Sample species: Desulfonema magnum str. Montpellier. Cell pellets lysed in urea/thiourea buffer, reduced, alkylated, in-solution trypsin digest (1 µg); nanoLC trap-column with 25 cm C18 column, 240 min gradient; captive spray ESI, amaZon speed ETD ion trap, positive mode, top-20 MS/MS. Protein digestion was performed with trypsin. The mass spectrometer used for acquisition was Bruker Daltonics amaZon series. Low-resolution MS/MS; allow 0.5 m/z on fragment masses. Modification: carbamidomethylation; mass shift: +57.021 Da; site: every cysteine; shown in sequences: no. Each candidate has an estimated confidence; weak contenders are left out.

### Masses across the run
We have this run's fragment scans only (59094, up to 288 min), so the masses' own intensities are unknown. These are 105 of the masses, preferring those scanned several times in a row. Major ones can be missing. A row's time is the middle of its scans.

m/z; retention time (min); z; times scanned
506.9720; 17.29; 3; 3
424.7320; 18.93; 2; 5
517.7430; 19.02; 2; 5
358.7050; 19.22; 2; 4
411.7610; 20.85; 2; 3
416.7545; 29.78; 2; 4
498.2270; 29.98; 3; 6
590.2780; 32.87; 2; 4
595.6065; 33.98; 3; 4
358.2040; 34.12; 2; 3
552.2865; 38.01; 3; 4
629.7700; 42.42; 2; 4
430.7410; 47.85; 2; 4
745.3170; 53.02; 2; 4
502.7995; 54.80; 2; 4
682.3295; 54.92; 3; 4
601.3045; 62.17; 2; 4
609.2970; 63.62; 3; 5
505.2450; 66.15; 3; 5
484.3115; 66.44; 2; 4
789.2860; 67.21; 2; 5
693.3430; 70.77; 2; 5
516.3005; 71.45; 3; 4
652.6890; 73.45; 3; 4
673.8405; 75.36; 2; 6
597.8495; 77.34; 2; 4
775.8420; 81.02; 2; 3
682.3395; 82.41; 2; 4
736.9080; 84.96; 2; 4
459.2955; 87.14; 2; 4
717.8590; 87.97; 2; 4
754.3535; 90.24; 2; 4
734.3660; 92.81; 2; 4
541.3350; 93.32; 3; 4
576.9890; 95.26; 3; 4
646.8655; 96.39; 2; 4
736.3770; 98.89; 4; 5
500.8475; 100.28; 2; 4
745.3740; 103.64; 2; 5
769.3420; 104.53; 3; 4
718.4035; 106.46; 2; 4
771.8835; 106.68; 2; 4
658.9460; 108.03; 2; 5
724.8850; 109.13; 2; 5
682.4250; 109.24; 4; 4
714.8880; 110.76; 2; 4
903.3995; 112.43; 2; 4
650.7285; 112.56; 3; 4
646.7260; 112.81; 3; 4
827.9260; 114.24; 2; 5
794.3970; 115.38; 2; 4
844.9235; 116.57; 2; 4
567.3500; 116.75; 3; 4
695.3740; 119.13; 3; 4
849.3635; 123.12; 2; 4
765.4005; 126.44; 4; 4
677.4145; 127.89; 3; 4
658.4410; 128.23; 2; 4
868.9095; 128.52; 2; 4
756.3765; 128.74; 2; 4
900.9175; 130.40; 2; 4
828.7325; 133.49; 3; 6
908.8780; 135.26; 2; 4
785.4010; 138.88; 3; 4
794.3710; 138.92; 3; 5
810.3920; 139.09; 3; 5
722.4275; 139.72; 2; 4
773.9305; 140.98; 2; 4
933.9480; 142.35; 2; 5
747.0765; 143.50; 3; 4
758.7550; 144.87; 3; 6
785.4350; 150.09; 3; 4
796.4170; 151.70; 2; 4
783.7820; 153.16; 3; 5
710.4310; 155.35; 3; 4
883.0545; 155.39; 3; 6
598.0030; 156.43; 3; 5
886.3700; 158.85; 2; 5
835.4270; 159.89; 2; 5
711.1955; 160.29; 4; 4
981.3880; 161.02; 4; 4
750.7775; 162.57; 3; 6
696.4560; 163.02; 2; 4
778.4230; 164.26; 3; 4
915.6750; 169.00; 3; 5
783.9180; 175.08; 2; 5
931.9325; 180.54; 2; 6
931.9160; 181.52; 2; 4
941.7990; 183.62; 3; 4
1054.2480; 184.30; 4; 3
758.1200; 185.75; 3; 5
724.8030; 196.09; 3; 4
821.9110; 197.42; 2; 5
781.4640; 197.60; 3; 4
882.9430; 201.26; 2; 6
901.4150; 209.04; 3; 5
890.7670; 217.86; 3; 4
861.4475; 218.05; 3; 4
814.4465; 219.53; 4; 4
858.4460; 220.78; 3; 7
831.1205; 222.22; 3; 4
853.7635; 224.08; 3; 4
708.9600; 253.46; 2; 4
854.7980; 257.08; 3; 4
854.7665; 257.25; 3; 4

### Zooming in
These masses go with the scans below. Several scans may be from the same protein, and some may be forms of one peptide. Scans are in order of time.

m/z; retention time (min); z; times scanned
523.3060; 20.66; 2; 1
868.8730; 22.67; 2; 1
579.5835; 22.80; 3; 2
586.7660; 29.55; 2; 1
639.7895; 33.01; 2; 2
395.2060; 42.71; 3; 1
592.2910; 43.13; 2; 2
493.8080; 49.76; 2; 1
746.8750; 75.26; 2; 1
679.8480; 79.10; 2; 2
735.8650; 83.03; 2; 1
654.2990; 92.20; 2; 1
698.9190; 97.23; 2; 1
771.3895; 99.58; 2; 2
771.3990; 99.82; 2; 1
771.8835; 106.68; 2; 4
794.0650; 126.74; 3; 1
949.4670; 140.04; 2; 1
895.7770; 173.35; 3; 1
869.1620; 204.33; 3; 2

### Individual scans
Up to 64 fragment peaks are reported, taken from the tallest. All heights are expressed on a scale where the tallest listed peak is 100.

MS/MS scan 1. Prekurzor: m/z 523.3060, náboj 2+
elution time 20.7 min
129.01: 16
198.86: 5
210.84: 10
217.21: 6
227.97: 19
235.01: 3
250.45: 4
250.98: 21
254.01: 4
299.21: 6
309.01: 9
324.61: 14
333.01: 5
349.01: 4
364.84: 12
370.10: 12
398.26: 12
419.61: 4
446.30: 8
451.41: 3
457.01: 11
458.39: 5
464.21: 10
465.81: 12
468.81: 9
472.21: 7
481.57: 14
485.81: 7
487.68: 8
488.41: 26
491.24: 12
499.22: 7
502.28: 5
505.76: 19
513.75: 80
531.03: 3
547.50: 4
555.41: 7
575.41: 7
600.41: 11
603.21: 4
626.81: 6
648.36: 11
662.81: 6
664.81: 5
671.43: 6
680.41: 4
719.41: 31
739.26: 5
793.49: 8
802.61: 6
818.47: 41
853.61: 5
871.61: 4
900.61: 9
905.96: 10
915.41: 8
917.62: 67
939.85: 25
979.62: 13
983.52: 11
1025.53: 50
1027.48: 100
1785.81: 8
Marked peaks:
446.30 → y4
648.36 → y6 +TT
324.61 → y6++
719.41 → y7 +A
818.47 → y8 +V
917.62 → y9 +V
398.26 → b4
499.22 → b5 +T
600.41 → b6 +T
671.43 → b7 +A
871.61 → b9 +AE
853.61 → b9-H2O
299.21 → a3
Peptide call: KVVATTAAER
Chance of being right: 99%
From: Cyclohex-1-ene-1-carbonyl-CoA dehydrogenase (bcd, A0A975BPD5)

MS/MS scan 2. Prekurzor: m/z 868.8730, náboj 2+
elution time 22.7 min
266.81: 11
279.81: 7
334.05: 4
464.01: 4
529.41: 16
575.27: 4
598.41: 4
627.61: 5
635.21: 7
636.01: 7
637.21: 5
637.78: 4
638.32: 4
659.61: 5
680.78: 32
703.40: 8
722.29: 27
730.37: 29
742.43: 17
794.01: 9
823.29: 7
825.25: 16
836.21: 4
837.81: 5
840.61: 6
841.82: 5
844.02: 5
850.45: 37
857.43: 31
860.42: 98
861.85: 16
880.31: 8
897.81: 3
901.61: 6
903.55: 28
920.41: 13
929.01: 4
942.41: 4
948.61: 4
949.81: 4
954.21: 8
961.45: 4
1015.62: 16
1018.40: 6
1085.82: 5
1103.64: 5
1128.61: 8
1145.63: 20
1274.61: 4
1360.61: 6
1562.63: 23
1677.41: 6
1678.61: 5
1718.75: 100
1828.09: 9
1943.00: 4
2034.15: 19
Marked peaks:
635.21 → y6
722.29 → y7 +S
823.29 → y8 +T
880.31 → y9 +G
1145.63 → y11 +QH
730.37 → y15++
857.43 → b8
1015.62 → b10 +GT
1562.63 → b16
1128.61 → y11-NH3
575.27 → b6-NH3
703.40 → b7-NH3
680.78 → y14++ or b14++
Peptide call: YNVSGAQHGTSGNSSDR
Chance of being right: 99%
From: Ketose-bisphosphate aldolase family protein (dnm_063300, A0A975GQU4)

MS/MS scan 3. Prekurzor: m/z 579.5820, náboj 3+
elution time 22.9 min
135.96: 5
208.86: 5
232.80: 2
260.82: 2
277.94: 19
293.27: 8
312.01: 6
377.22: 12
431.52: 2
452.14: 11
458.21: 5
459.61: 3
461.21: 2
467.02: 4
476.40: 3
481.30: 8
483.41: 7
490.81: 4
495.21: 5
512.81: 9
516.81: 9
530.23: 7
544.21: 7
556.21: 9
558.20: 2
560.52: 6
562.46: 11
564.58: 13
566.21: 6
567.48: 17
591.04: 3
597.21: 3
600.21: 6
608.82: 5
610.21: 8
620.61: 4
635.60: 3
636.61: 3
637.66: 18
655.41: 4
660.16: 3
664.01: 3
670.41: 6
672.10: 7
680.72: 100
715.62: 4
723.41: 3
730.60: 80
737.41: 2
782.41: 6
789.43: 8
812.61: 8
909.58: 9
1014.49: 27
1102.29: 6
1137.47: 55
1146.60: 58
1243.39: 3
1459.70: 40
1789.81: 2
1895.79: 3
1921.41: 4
Marked peaks:
608.82 → y12++
1459.70 → y15 +VSG
730.60 → y15++
277.94 → b2 +YN
377.22 → y3 or b3
564.58 → y11-H2O++ or y11-NH3++
637.66 → y13++ or b13++
680.72 → y14++ or b14++
Peptide call: YNVSGAQHGTSGNSSDR
Chance of being right: 90%
From: Ketose-bisphosphate aldolase family protein (dnm_063300, A0A975GQU4)

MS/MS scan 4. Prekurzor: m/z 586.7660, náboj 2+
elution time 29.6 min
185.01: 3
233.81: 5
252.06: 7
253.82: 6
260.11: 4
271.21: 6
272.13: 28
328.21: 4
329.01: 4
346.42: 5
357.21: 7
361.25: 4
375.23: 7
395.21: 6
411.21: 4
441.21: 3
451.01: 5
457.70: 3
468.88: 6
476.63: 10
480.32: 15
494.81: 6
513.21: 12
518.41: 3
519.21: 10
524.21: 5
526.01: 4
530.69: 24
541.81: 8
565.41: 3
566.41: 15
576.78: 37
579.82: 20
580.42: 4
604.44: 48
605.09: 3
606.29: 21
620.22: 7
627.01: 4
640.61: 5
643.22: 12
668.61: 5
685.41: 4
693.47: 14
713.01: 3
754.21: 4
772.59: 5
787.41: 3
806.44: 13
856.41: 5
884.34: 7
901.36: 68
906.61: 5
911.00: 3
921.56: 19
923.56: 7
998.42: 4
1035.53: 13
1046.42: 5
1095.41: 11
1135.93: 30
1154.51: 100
Marked peaks:
272.13 → y2 +PR
693.47 → y5 +YEE
806.44 → y6 +I
921.56 → y7 +D
1035.53 → y8 +N
518.41 → y8++
252.06 → b2 +HN
480.32 → b4 +DI
643.22 → b5 +Y
901.36 → b7 +EE
998.42 → b8 +P
513.21 → y4-NH3
754.21 → b6-H2O
884.34 → b7-NH3
Peptide call: HNDIYEEPR
Chance of being right: 99%
From: Heterodisulfide reductase, subunit B (bamD, A0A975BSJ4)

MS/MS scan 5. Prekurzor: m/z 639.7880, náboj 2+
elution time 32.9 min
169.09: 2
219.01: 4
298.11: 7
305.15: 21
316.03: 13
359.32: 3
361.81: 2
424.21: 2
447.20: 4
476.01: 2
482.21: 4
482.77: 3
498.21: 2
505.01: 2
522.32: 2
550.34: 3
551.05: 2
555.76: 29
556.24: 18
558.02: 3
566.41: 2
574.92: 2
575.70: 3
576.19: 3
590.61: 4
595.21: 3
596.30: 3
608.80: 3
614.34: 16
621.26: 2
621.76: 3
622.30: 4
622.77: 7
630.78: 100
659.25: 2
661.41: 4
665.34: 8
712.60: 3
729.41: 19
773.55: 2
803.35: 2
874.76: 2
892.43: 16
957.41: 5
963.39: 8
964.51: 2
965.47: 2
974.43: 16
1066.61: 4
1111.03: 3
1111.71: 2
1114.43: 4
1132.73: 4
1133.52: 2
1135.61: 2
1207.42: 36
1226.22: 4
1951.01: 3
Marked peaks:
305.15 → y3 +SAK
614.34 → y6 +HGD
729.41 → y7 +D
892.43 → y8 +Y
963.39 → y9 +A
482.21 → y9++
555.76 → y10++ +F
1207.42 → y11 +P
169.09 → b2 +AP
316.03 → b3 +F
550.34 → b5 +AY
665.34 → b6 +D
974.43 → b9 +HGD
1132.73 → b11 +SA
596.30 → y6-H2O
298.11 → b3-H2O
957.41 → b9-NH3
1114.43 → b11-H2O
359.32 → a4
522.32 → a5
630.78 → p-H2O++
964.51 → y9 isotope
Peptide call: APFAYDHGDSAK
Chance of being right: 99%
From: Tryptophan synthase beta chain (trpB2, A0A975BJW1)

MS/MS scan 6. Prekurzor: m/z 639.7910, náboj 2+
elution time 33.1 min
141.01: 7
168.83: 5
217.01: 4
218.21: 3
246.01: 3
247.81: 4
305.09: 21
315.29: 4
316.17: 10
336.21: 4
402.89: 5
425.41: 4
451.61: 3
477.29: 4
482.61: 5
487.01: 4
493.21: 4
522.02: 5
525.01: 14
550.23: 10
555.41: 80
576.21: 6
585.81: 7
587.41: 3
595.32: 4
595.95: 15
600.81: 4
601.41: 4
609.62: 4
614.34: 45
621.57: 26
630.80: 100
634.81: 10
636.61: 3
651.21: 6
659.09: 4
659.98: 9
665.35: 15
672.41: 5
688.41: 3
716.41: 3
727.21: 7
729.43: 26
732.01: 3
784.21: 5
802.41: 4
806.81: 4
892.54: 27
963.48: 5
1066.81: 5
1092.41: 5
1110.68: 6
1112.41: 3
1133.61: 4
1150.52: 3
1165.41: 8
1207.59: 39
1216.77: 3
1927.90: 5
The same precursor as scan 5 and at about the same time. Recurring here: scan 5's b6, y3, y6, y7, y8, y9, y10++ and y11.
Marked peaks:
305.09 → y3 +SAK
477.29 → y5 +GD
614.34 → y6 +H
729.43 → y7 +D
892.54 → y8 +Y
963.48 → y9 +A
1110.68 → y10 +F
555.41 → y10++
1207.59 → y11 +P
316.17 → b3 +APF
550.23 → b5 +AY
665.35 → b6 +D
802.41 → b7 +H
1092.41 → y10-H2O
595.32 → y11-H2O++
141.01 → a2
630.80 → p-H2O++
Peptide call: APFAYDHGDSAK
Chance of being right: 99%
From: Tryptophan synthase beta chain (trpB2, A0A975BJW1)

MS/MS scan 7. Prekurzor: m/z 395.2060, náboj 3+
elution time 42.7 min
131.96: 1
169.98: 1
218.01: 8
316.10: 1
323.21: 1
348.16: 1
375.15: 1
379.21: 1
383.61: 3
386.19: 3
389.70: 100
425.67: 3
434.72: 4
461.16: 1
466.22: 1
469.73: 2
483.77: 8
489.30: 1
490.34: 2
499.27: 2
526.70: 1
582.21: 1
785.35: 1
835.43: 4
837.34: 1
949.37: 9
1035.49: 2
Marked peaks:
218.01 → y2 +AK
489.30 → y5 +AAE
434.72 → y8++ +EHL
499.27 → y9++ +E
316.10 → b2 +WE
582.21 → b4 +EH
383.61 → b6++ +LA
837.34 → b7 +A
483.77 → b8++ +E
425.67 → y8-H2O++
490.34 → y9-H2O++
Peptide call: WEEHLAAEAK
Chance of being right: 99%
From: DUF4242 (dnm_073450, A0A975BTC4)

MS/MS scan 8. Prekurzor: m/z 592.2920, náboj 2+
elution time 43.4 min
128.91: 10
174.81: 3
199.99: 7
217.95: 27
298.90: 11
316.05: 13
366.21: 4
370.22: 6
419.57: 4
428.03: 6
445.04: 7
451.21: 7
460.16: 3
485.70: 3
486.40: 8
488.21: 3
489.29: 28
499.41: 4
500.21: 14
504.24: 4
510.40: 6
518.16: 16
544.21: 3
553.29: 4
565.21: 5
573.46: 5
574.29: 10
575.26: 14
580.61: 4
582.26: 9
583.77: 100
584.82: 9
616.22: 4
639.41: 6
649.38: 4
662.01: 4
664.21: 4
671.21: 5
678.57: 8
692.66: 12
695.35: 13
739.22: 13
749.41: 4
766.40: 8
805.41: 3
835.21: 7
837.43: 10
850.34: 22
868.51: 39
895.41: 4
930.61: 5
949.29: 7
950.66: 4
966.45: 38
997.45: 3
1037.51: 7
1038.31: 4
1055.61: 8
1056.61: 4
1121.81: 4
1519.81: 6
The same neutral mass as scan 7, in a different charge state. Shared peaks include that scan's b2, b4, b7, y5 and y9++.
Marked peaks:
489.29 → y5
370.22 → y7++ +HL
868.51 → y8 +E
997.45 → y9 +E
499.41 → y9++
316.05 → b2 +WE
582.26 → b4 +EH
695.35 → b5 +L
766.40 → b6 +A
837.43 → b7 +A
966.45 → b8 +E
1037.51 → b9 +A
565.21 → b4-NH3
583.77 → p-H2O++
Peptide call: WEEHLAAEAK
Chance of being right: 99%
From: DUF4242 (dnm_073450, A0A975BTC4)

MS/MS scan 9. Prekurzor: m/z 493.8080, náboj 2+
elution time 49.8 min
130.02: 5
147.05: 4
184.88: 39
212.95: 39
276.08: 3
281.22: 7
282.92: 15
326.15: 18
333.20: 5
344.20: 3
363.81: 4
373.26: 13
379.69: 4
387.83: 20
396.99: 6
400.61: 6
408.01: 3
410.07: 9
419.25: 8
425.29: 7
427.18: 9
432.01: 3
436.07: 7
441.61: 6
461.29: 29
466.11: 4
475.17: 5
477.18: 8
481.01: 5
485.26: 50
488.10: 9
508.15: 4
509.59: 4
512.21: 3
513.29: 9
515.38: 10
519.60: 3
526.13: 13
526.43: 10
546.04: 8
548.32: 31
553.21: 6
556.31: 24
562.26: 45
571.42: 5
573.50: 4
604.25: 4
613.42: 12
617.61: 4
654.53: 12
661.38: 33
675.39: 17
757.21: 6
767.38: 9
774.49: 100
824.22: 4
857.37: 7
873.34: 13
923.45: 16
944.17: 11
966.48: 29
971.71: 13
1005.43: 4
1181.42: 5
Marked peaks:
147.05 → y1 +K
276.08 → y2 +E
333.20 → y3 +G
461.29 → y5 +GA
562.26 → y6 +T
661.38 → y7 +V
774.49 → y8 +I
387.83 → y8++
212.95 → b2 +VI
326.15 → b3 +I
425.29 → b4 +V
526.43 → b5 +T
654.53 → b7 +GA
130.02 → y1-NH3
485.26 → p-H2O++
Peptide call: VIIVTGAGEK
Chance of being right: 99%
From: Enoyl-CoA hydratase/isomerase family protein (dnm_037080, A0A975GNE1)

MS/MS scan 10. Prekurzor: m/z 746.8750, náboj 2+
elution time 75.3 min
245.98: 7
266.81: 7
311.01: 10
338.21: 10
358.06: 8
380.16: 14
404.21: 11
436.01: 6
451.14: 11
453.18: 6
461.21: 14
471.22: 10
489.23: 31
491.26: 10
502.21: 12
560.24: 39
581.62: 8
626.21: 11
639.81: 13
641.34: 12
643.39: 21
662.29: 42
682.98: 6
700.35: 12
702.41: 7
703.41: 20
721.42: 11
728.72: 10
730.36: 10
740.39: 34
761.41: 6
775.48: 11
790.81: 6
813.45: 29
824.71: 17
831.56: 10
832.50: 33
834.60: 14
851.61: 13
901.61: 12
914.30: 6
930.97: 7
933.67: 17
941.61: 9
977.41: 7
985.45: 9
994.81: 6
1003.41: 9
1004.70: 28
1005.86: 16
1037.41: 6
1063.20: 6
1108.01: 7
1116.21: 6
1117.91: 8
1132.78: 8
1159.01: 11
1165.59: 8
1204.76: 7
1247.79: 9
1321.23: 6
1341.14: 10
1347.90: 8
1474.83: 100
Marked peaks:
245.98 → y2 +VK
662.29 → y6
775.48 → y7 +I
832.50 → y8 +G
933.67 → y9 +T
1004.70 → y10 +A
1204.76 → y12 +SL
682.98 → y13++ +C
489.23 → b5
560.24 → b6 +A
831.56 → b9 +TGI
1003.41 → b11 +TA
1132.78 → b12 +E
1247.79 → b13 +D
702.41 → y14-H2O++
358.06 → b4-H2O
471.22 → b5-H2O
643.39 → b7-H2O
700.35 → b8-H2O
813.45 → b9-H2O
914.30 → b10-H2O
985.45 → b11-H2O
461.21 → a5
1005.86 → y10 isotope
Peptide call: AGCSLATGITAEDVK
Chance of being right: 99%
From: Quinolinate synthase (nadA, A0A975BN68)

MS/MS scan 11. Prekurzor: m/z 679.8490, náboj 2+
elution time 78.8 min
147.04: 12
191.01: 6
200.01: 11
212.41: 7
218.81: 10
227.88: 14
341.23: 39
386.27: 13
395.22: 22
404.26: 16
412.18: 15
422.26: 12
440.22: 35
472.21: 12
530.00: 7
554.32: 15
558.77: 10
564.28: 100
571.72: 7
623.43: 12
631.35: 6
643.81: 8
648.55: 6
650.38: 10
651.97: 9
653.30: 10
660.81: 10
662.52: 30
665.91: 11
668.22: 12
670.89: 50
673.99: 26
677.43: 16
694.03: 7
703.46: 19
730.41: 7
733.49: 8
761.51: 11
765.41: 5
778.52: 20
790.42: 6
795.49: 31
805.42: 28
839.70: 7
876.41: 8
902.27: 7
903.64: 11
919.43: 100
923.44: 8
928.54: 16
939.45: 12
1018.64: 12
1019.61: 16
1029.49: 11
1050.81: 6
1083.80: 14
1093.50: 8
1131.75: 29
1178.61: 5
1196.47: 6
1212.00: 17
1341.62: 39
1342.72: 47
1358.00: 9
Marked peaks:
147.04 → y1 +K
404.26 → y3 +EQ
564.28 → y4 +C
677.43 → y5 +I
805.42 → y6 +Q
919.43 → y7 +N
1018.64 → y8 +V
1131.75 → y9 +L
623.43 → y10++ +N
341.23 → b3 +INL
440.22 → b4 +V
554.32 → b5 +N
795.49 → b7 +QI
386.27 → y3-H2O
422.26 → b4-H2O
778.52 → b7-NH3
200.01 → a2
670.89 → p-H2O++
Peptide call: INLVNQICEQK
Chance of being right: 99%
From: Enoyl-CoA hydratase/isomerase family protein (dnm_037080, A0A975GNE1)

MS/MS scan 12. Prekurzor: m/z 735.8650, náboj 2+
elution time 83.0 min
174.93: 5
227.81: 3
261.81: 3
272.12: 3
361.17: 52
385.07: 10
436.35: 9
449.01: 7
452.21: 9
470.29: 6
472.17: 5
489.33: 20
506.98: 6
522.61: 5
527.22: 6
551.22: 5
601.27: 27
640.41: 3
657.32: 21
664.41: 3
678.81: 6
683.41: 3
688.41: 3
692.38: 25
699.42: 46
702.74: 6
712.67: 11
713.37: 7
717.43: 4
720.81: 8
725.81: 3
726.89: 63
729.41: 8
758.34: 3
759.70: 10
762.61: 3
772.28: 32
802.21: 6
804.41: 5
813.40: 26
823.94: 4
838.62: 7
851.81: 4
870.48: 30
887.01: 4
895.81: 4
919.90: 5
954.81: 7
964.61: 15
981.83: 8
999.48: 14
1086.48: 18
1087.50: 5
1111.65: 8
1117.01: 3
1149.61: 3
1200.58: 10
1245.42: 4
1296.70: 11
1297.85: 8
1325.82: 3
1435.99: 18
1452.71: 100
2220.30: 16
Marked peaks:
174.93 → y1 +R
361.17 → y3 +GE
489.33 → y4 +Q
699.42 → y6 +PL
813.40 → y7 +N
870.48 → y8 +G
999.48 → y9 +E
1086.48 → y10 +S
657.32 → y12++ +II
272.12 → b3 +ASI
385.07 → b4 +I
601.27 → b6 +SE
772.28 → b8 +GN
1296.70 → b13
640.41 → b7-H2O
964.61 → b10-H2O
1149.61 → b12-H2O
726.89 → p-H2O++
1087.50 → y10 isotope
1297.85 → b13 isotope
Peptide call: ASIISEGNPLQGER
Chance of being right: 99%
From: Heterodisulfide reductase, subunit B (bamD, A0A975BSJ4)

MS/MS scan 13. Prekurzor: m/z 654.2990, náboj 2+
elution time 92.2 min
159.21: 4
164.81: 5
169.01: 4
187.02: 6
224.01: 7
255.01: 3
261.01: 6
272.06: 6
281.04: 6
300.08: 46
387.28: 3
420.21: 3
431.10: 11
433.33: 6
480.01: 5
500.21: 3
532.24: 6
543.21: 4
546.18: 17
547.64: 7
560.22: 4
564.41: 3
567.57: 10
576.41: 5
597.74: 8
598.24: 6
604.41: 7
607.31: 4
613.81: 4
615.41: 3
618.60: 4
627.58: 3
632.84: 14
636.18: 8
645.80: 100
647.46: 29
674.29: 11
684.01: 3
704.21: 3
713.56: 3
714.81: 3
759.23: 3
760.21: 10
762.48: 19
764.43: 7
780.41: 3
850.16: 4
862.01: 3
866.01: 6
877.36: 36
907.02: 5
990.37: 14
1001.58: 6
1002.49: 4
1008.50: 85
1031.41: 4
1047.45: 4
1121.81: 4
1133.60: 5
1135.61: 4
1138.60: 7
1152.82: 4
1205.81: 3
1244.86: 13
Marked peaks:
433.33 → y3 +EER
564.41 → y4 +M
762.48 → y6 +TP
877.36 → y7 +D
1008.50 → y8 +M
300.08 → b2 +IW
431.10 → b3 +M
546.18 → b4 +D
647.46 → b5 +T
1133.60 → b9
990.37 → y8-H2O
272.06 → a2
159.21 → imm. W
Peptide call: IWMDTPMEER
Chance of being right: 99%
From: Heterodisulfide reductase, subunit B (bamD, A0A975BSJ4)

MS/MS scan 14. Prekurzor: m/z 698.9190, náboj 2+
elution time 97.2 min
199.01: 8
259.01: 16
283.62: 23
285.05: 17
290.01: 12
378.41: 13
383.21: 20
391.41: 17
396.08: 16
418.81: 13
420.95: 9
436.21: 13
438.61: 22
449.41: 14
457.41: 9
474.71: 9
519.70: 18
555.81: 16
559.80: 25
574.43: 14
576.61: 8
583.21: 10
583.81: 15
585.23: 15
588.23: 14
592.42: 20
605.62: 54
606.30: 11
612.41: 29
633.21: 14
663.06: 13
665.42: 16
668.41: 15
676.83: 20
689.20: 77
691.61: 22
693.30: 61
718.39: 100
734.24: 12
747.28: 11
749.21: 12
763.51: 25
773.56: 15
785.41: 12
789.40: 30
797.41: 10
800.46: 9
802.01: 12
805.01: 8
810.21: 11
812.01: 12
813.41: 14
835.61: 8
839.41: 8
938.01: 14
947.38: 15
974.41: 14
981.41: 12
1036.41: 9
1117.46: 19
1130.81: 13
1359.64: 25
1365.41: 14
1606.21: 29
Marked peaks: -
Peptide call: no peptide assigned

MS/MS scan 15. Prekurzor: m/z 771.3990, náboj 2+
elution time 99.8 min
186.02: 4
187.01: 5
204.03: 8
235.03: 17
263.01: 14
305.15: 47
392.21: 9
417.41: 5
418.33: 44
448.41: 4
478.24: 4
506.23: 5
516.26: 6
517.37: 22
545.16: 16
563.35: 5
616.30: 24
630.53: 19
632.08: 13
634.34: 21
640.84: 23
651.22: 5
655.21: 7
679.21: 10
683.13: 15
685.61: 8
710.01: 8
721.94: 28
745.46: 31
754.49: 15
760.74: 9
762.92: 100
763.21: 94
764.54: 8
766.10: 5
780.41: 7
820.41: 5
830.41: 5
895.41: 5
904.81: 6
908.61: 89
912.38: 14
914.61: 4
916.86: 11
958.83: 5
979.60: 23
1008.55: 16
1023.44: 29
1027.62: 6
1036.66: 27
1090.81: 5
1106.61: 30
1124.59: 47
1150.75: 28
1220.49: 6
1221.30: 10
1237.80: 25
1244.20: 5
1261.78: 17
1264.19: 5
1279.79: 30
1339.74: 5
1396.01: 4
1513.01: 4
Marked peaks:
204.03 → y2 +GK
305.15 → y3 +T
418.33 → y4 +I
517.37 → y5 +V
630.53 → y6 +L
745.46 → y7 +D
908.61 → y8 +Y
979.60 → y9 +A
1036.66 → y10 +G
1150.75 → y11 +N
1279.79 → y12 +E
721.94 → y13++ +Y
392.21 → b3 +VYE
506.23 → b4 +N
563.35 → b5 +G
634.34 → b6 +A
912.38 → b8 +YD
1124.59 → b10 +LV
1237.80 → b11 +I
1261.78 → y12-H2O
545.16 → b5-H2O
616.30 → b6-H2O
780.41 → b7-NH3
895.41 → b8-NH3
1008.55 → b9-NH3
1106.61 → b10-H2O
478.24 → a4
Peptide call: VYENGAYDLVITGK
Chance of being right: 99%
From: Electron transfer flavoprotein, subunit beta (BamO, A0A975GRI1)

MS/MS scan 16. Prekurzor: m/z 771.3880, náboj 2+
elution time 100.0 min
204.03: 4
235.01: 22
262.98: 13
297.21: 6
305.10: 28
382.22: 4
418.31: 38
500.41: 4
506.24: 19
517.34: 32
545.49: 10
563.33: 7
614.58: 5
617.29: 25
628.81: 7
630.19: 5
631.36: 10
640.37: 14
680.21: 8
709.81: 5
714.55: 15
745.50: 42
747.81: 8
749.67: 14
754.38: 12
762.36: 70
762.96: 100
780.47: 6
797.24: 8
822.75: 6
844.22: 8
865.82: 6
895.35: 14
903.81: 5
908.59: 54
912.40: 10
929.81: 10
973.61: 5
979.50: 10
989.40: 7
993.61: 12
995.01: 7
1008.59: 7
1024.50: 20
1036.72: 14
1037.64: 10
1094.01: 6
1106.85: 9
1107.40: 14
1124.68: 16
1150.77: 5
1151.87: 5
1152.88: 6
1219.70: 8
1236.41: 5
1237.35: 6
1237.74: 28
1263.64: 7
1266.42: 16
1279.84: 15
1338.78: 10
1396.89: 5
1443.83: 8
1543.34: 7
The same precursor as scan 15 and at about the same time. The peaks in common include that scan's y4, y5, y7, y8, y9, y10, y11 and y12.
Marked peaks:
204.03 → y2 +GK
305.10 → y3 +T
418.31 → y4 +I
517.34 → y5 +V
745.50 → y7 +DL
908.59 → y8 +Y
979.50 → y9 +A
1036.72 → y10 +G
1150.77 → y11 +N
1279.84 → y12 +E
640.37 → y12++
262.98 → b2 +VY
506.24 → b4 +EN
563.33 → b5 +G
797.24 → b7 +AY
912.40 → b8 +D
1124.68 → b10 +LV
1237.74 → b11 +I
1338.78 → b12 +T
500.41 → y5-NH3
631.36 → y12-H2O++
617.29 → b6-NH3
780.47 → b7-NH3
895.35 → b8-NH3
1008.59 → b9-NH3
1107.40 → b10-NH3
1219.70 → b11-H2O
235.01 → a2
762.36 → p-H2O++
1037.64 → y10 isotope
1151.87 → y11 isotope
Peptide call: VYENGAYDLVITGK
Chance of being right: 99%
From: Electron transfer flavoprotein, subunit beta (BamO, A0A975GRI1)

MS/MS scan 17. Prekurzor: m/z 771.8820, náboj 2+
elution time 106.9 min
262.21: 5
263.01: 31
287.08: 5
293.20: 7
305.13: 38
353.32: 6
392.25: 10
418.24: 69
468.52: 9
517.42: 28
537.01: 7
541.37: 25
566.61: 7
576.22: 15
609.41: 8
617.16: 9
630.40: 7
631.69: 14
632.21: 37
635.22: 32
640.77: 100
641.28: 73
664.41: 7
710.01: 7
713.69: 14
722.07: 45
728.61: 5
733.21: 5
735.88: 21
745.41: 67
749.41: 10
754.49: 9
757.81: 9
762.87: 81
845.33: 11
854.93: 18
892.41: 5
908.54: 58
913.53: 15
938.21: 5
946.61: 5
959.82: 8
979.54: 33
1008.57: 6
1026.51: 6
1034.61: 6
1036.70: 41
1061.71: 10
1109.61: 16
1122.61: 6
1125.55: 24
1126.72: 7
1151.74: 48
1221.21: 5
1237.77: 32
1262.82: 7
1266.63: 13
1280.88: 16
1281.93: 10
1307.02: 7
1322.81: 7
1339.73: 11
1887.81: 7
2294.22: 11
Compared with scan 15, this peptide measures about 0.97 Da heavier. Recurring here: that scan's y3, y4, y5, y6, y7, y8, y9 and y10.
Marked peaks:
305.13 → y3 +TGK
418.24 → y4 +I
517.42 → y5 +V
630.40 → y6 +L
745.41 → y7 +D
908.54 → y8 +Y
979.54 → y9 +A
1036.70 → y10 +G
1151.74 → y11 +N(deam)
576.22 → y11++
1280.88 → y12 +E
640.77 → y12++
263.01 → b2 +VY
392.25 → b3 +E
635.22 → b6 +N(deam)GA
913.53 → b8 +YD
1026.51 → b9 +L
1125.55 → b10 +V
1339.73 → b12 +IT
287.08 → y3-H2O
728.61 → y7-NH3
1262.82 → y12-H2O
617.16 → b6-H2O
1008.57 → b9-H2O
1322.81 → b12-NH3
762.87 → p-H2O++
1126.72 → b10 isotope
1281.93 → y12 isotope
Peptide call: VYEN(deam)GAYDLVITGK
Chance of being right: 99%
From: Electron transfer flavoprotein, subunit beta (BamO, A0A975GRI1)

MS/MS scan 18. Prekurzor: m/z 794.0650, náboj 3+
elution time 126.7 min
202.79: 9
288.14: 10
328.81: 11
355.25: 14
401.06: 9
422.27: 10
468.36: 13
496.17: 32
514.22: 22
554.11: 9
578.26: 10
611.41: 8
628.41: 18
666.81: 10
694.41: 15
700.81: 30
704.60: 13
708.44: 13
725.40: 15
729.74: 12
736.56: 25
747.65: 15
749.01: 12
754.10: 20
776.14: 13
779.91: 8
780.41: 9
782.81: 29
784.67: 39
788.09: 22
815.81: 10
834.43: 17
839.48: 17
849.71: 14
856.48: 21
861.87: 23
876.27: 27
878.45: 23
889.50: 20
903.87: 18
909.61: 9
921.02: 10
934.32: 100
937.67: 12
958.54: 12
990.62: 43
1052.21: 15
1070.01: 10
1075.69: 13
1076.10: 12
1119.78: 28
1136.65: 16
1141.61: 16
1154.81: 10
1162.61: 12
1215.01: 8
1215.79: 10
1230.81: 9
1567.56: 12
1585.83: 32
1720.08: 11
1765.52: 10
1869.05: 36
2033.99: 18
Marked peaks:
934.32 → y17++
990.62 → y18++ +I
1075.69 → y20++ +GI
288.14 → b3 +TEG
401.06 → b4 +I
514.22 → b5 +I
611.41 → b6 +P
666.81 → b13++
889.50 → b17++
496.17 → b5-H2O
788.09 → p-H2O+++
Peptide call: TEGIIPAPETNHALAYVVEEAR
Chance of being right: 80%
From: Tryptophan synthase beta chain (trpB2, A0A975BJW1), if the peptide is right

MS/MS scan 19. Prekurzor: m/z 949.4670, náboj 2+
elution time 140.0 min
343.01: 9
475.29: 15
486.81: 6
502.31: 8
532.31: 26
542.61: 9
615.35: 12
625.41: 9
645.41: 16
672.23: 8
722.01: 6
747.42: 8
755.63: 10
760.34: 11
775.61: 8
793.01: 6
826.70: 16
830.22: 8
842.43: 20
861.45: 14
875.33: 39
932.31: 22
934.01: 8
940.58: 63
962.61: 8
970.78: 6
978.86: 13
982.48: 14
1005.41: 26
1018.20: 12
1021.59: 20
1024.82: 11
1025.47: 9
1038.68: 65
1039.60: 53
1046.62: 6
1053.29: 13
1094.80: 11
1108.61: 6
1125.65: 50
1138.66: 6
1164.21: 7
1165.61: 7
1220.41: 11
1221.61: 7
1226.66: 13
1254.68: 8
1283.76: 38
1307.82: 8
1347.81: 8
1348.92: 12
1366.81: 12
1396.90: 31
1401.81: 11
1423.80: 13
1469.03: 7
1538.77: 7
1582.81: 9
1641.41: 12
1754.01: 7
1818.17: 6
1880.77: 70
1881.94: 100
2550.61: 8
Marked peaks:
475.29 → y5
532.31 → y6 +G
645.41 → y7 +L
760.34 → y8 +D
875.33 → y9 +D
1038.68 → y10 +Y
1125.65 → y11 +S
1226.66 → y12 +T
1283.76 → y13 +G
1396.90 → y14 +L
1538.77 → y16 +AA
826.70 → y17++ +L
502.31 → b5
615.35 → b6 +L
672.23 → b7 +G
1138.66 → b11
1366.81 → b13 +DL
1423.80 → b14 +G
1021.59 → y10-NH3
1108.61 → y11-NH3
755.63 → b8-H2O
842.43 → b9-H2O
1005.41 → b10-H2O
940.58 → p-H2O++
1039.60 → y10 isotope
Peptide call: MDLAALGTSYDDLGGTGLK
Chance of being right: 99%
From: Electron transfer flavoprotein, subunit beta (BamO, A0A975GRI1)

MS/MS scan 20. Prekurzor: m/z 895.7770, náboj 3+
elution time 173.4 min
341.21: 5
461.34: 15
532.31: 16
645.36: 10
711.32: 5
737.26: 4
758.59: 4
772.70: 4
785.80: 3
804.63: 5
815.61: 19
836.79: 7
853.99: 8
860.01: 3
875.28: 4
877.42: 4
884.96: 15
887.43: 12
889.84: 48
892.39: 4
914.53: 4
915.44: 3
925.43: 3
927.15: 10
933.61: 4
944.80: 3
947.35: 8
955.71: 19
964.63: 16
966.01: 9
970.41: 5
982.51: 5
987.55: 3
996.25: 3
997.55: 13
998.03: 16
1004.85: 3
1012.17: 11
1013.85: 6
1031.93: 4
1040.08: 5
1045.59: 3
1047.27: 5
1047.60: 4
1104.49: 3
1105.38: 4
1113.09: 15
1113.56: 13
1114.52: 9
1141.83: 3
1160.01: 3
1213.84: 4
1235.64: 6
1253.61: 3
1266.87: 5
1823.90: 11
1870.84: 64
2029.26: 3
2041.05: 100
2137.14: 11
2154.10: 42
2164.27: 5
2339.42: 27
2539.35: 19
Marked peaks:
461.34 → y4
532.31 → y5 +A
645.36 → y6 +L
758.59 → y7 +L
815.61 → y8 +G
914.53 → y9 +V
737.26 → b14++
836.79 → b16++ +AQ
1870.84 → b18 +VV
964.63 → b19++ +G
2041.05 → b20 +L
2154.10 → b21 +L
1113.09 → b22++ +A
2339.42 → b23 +N
2539.35 → b25 +EA
877.42 → b17-H2O++
927.15 → b18-H2O++
955.71 → b19-H2O++
1012.17 → b20-H2O++
2137.14 → b21-NH3
889.84 → p-H2O+++
Peptide call: EAGQKFEGDPAEITAQVVGLLANEAK
Chance of being right: 90%
From: Electron transfer flavoprotein, subunit beta (BamO, A0A975GRI1)

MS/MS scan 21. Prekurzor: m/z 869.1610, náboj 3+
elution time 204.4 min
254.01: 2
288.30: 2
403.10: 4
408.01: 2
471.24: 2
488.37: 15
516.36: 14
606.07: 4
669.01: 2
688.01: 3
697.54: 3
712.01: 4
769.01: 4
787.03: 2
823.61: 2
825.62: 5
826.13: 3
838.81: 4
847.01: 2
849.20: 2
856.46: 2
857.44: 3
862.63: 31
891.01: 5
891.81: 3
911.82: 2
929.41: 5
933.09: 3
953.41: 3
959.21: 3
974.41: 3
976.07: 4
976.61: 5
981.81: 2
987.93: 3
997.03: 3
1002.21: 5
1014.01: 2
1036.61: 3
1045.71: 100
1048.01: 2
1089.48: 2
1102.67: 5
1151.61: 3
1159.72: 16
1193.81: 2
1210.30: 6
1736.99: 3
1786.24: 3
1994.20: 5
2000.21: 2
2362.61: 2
Marked peaks:
606.07 → y10++
712.01 → y12++ +VL
769.01 → y13++ +N
825.62 → y14++ +L
997.03 → y17++ +EDV
1045.71 → y18++ +P
697.54 → y18+++
1159.72 → y20++ +DI
1210.30 → y21++ +T
288.30 → b2 +WT
403.10 → b3 +D
516.36 → b4 +I
857.44 → b7 +PED
1036.61 → y18-H2O++
488.37 → a4
Peptide call: WTDIPEDVLNVLSIWRPSPLVR
Chance of being right: 90%
From: Tryptophan synthase beta chain (trpB2, A0A975BJW1)

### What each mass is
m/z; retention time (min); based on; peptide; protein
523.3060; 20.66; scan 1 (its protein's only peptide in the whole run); KVVATTAAER; bcd (rests on one peptide)
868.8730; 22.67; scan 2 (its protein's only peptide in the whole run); YNVSGAQHGTSGNSSDR; Ketose-bisphosphate aldolase family protein (A0A975GQU4) (rests on one peptide)
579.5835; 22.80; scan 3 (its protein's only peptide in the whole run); YNVSGAQHGTSGNSSDR; Ketose-bisphosphate aldolase family protein (A0A975GQU4) (rests on one peptide)
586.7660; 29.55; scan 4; HNDIYEEPR; bamD
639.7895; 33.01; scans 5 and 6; APFAYDHGDSAK; trpB2
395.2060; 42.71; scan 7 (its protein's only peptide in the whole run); WEEHLAAEAK; DUF4242 (A0A975BTC4) (rests on one peptide)
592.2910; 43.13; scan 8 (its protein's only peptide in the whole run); WEEHLAAEAK; DUF4242 (A0A975BTC4) (rests on one peptide)
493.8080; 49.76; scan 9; VIIVTGAGEK; Enoyl-CoA hydratase/isomerase family protein (A0A975GNE1)
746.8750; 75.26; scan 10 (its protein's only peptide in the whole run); AGCSLATGITAEDVK; nadA (rests on one peptide)
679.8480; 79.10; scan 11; INLVNQICEQK; Enoyl-CoA hydratase/isomerase family protein (A0A975GNE1)
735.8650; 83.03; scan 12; ASIISEGNPLQGER; bamD
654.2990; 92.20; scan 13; IWMDTPMEER; bamD
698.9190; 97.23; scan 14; no label; -
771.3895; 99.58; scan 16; VYENGAYDLVITGK; BamO
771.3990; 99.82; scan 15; VYENGAYDLVITGK; BamO
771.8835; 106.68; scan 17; VYEN(deam)GAYDLVITGK; BamO
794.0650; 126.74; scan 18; TEGIIPAPETNHALAYVVEEAR (uncertain); trpB2, if the peptide is right
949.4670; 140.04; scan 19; MDLAALGTSYDDLGGTGLK; BamO
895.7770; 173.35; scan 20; EAGQKFEGDPAEITAQVVGLLANEAK; BamO
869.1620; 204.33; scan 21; WTDIPEDVLNVLSIWRPSPLVR; trpB2

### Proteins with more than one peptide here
- Scans 4, 12 and 13: 3 peptides of Heterodisulfide reductase, subunit B (bamD, A0A975BSJ4). These scans cover residues 116-129, 285-293 and 324-333 of its 387 residues.
- Scans 5, 6 and 21: 2 peptides of Tryptophan synthase beta chain (trpB2, A0A975BJW1). These scans cover residues 60-81 and 301-312 of its 458 residues. Scan 18 may belong here too.
- Scans 9 and 11: 2 peptides of Enoyl-CoA hydratase/isomerase family protein (dnm_037080, A0A975GNE1). These scans cover residues 51-60 and 176-186 of its 260 residues.
- Scans 15, 16, 17, 19 and 20: 3 peptides of Electron transfer flavoprotein, subunit beta (BamO, A0A975GRI1). These scans cover residues 103-116, 202-220 and 233-258 of its 260 residues.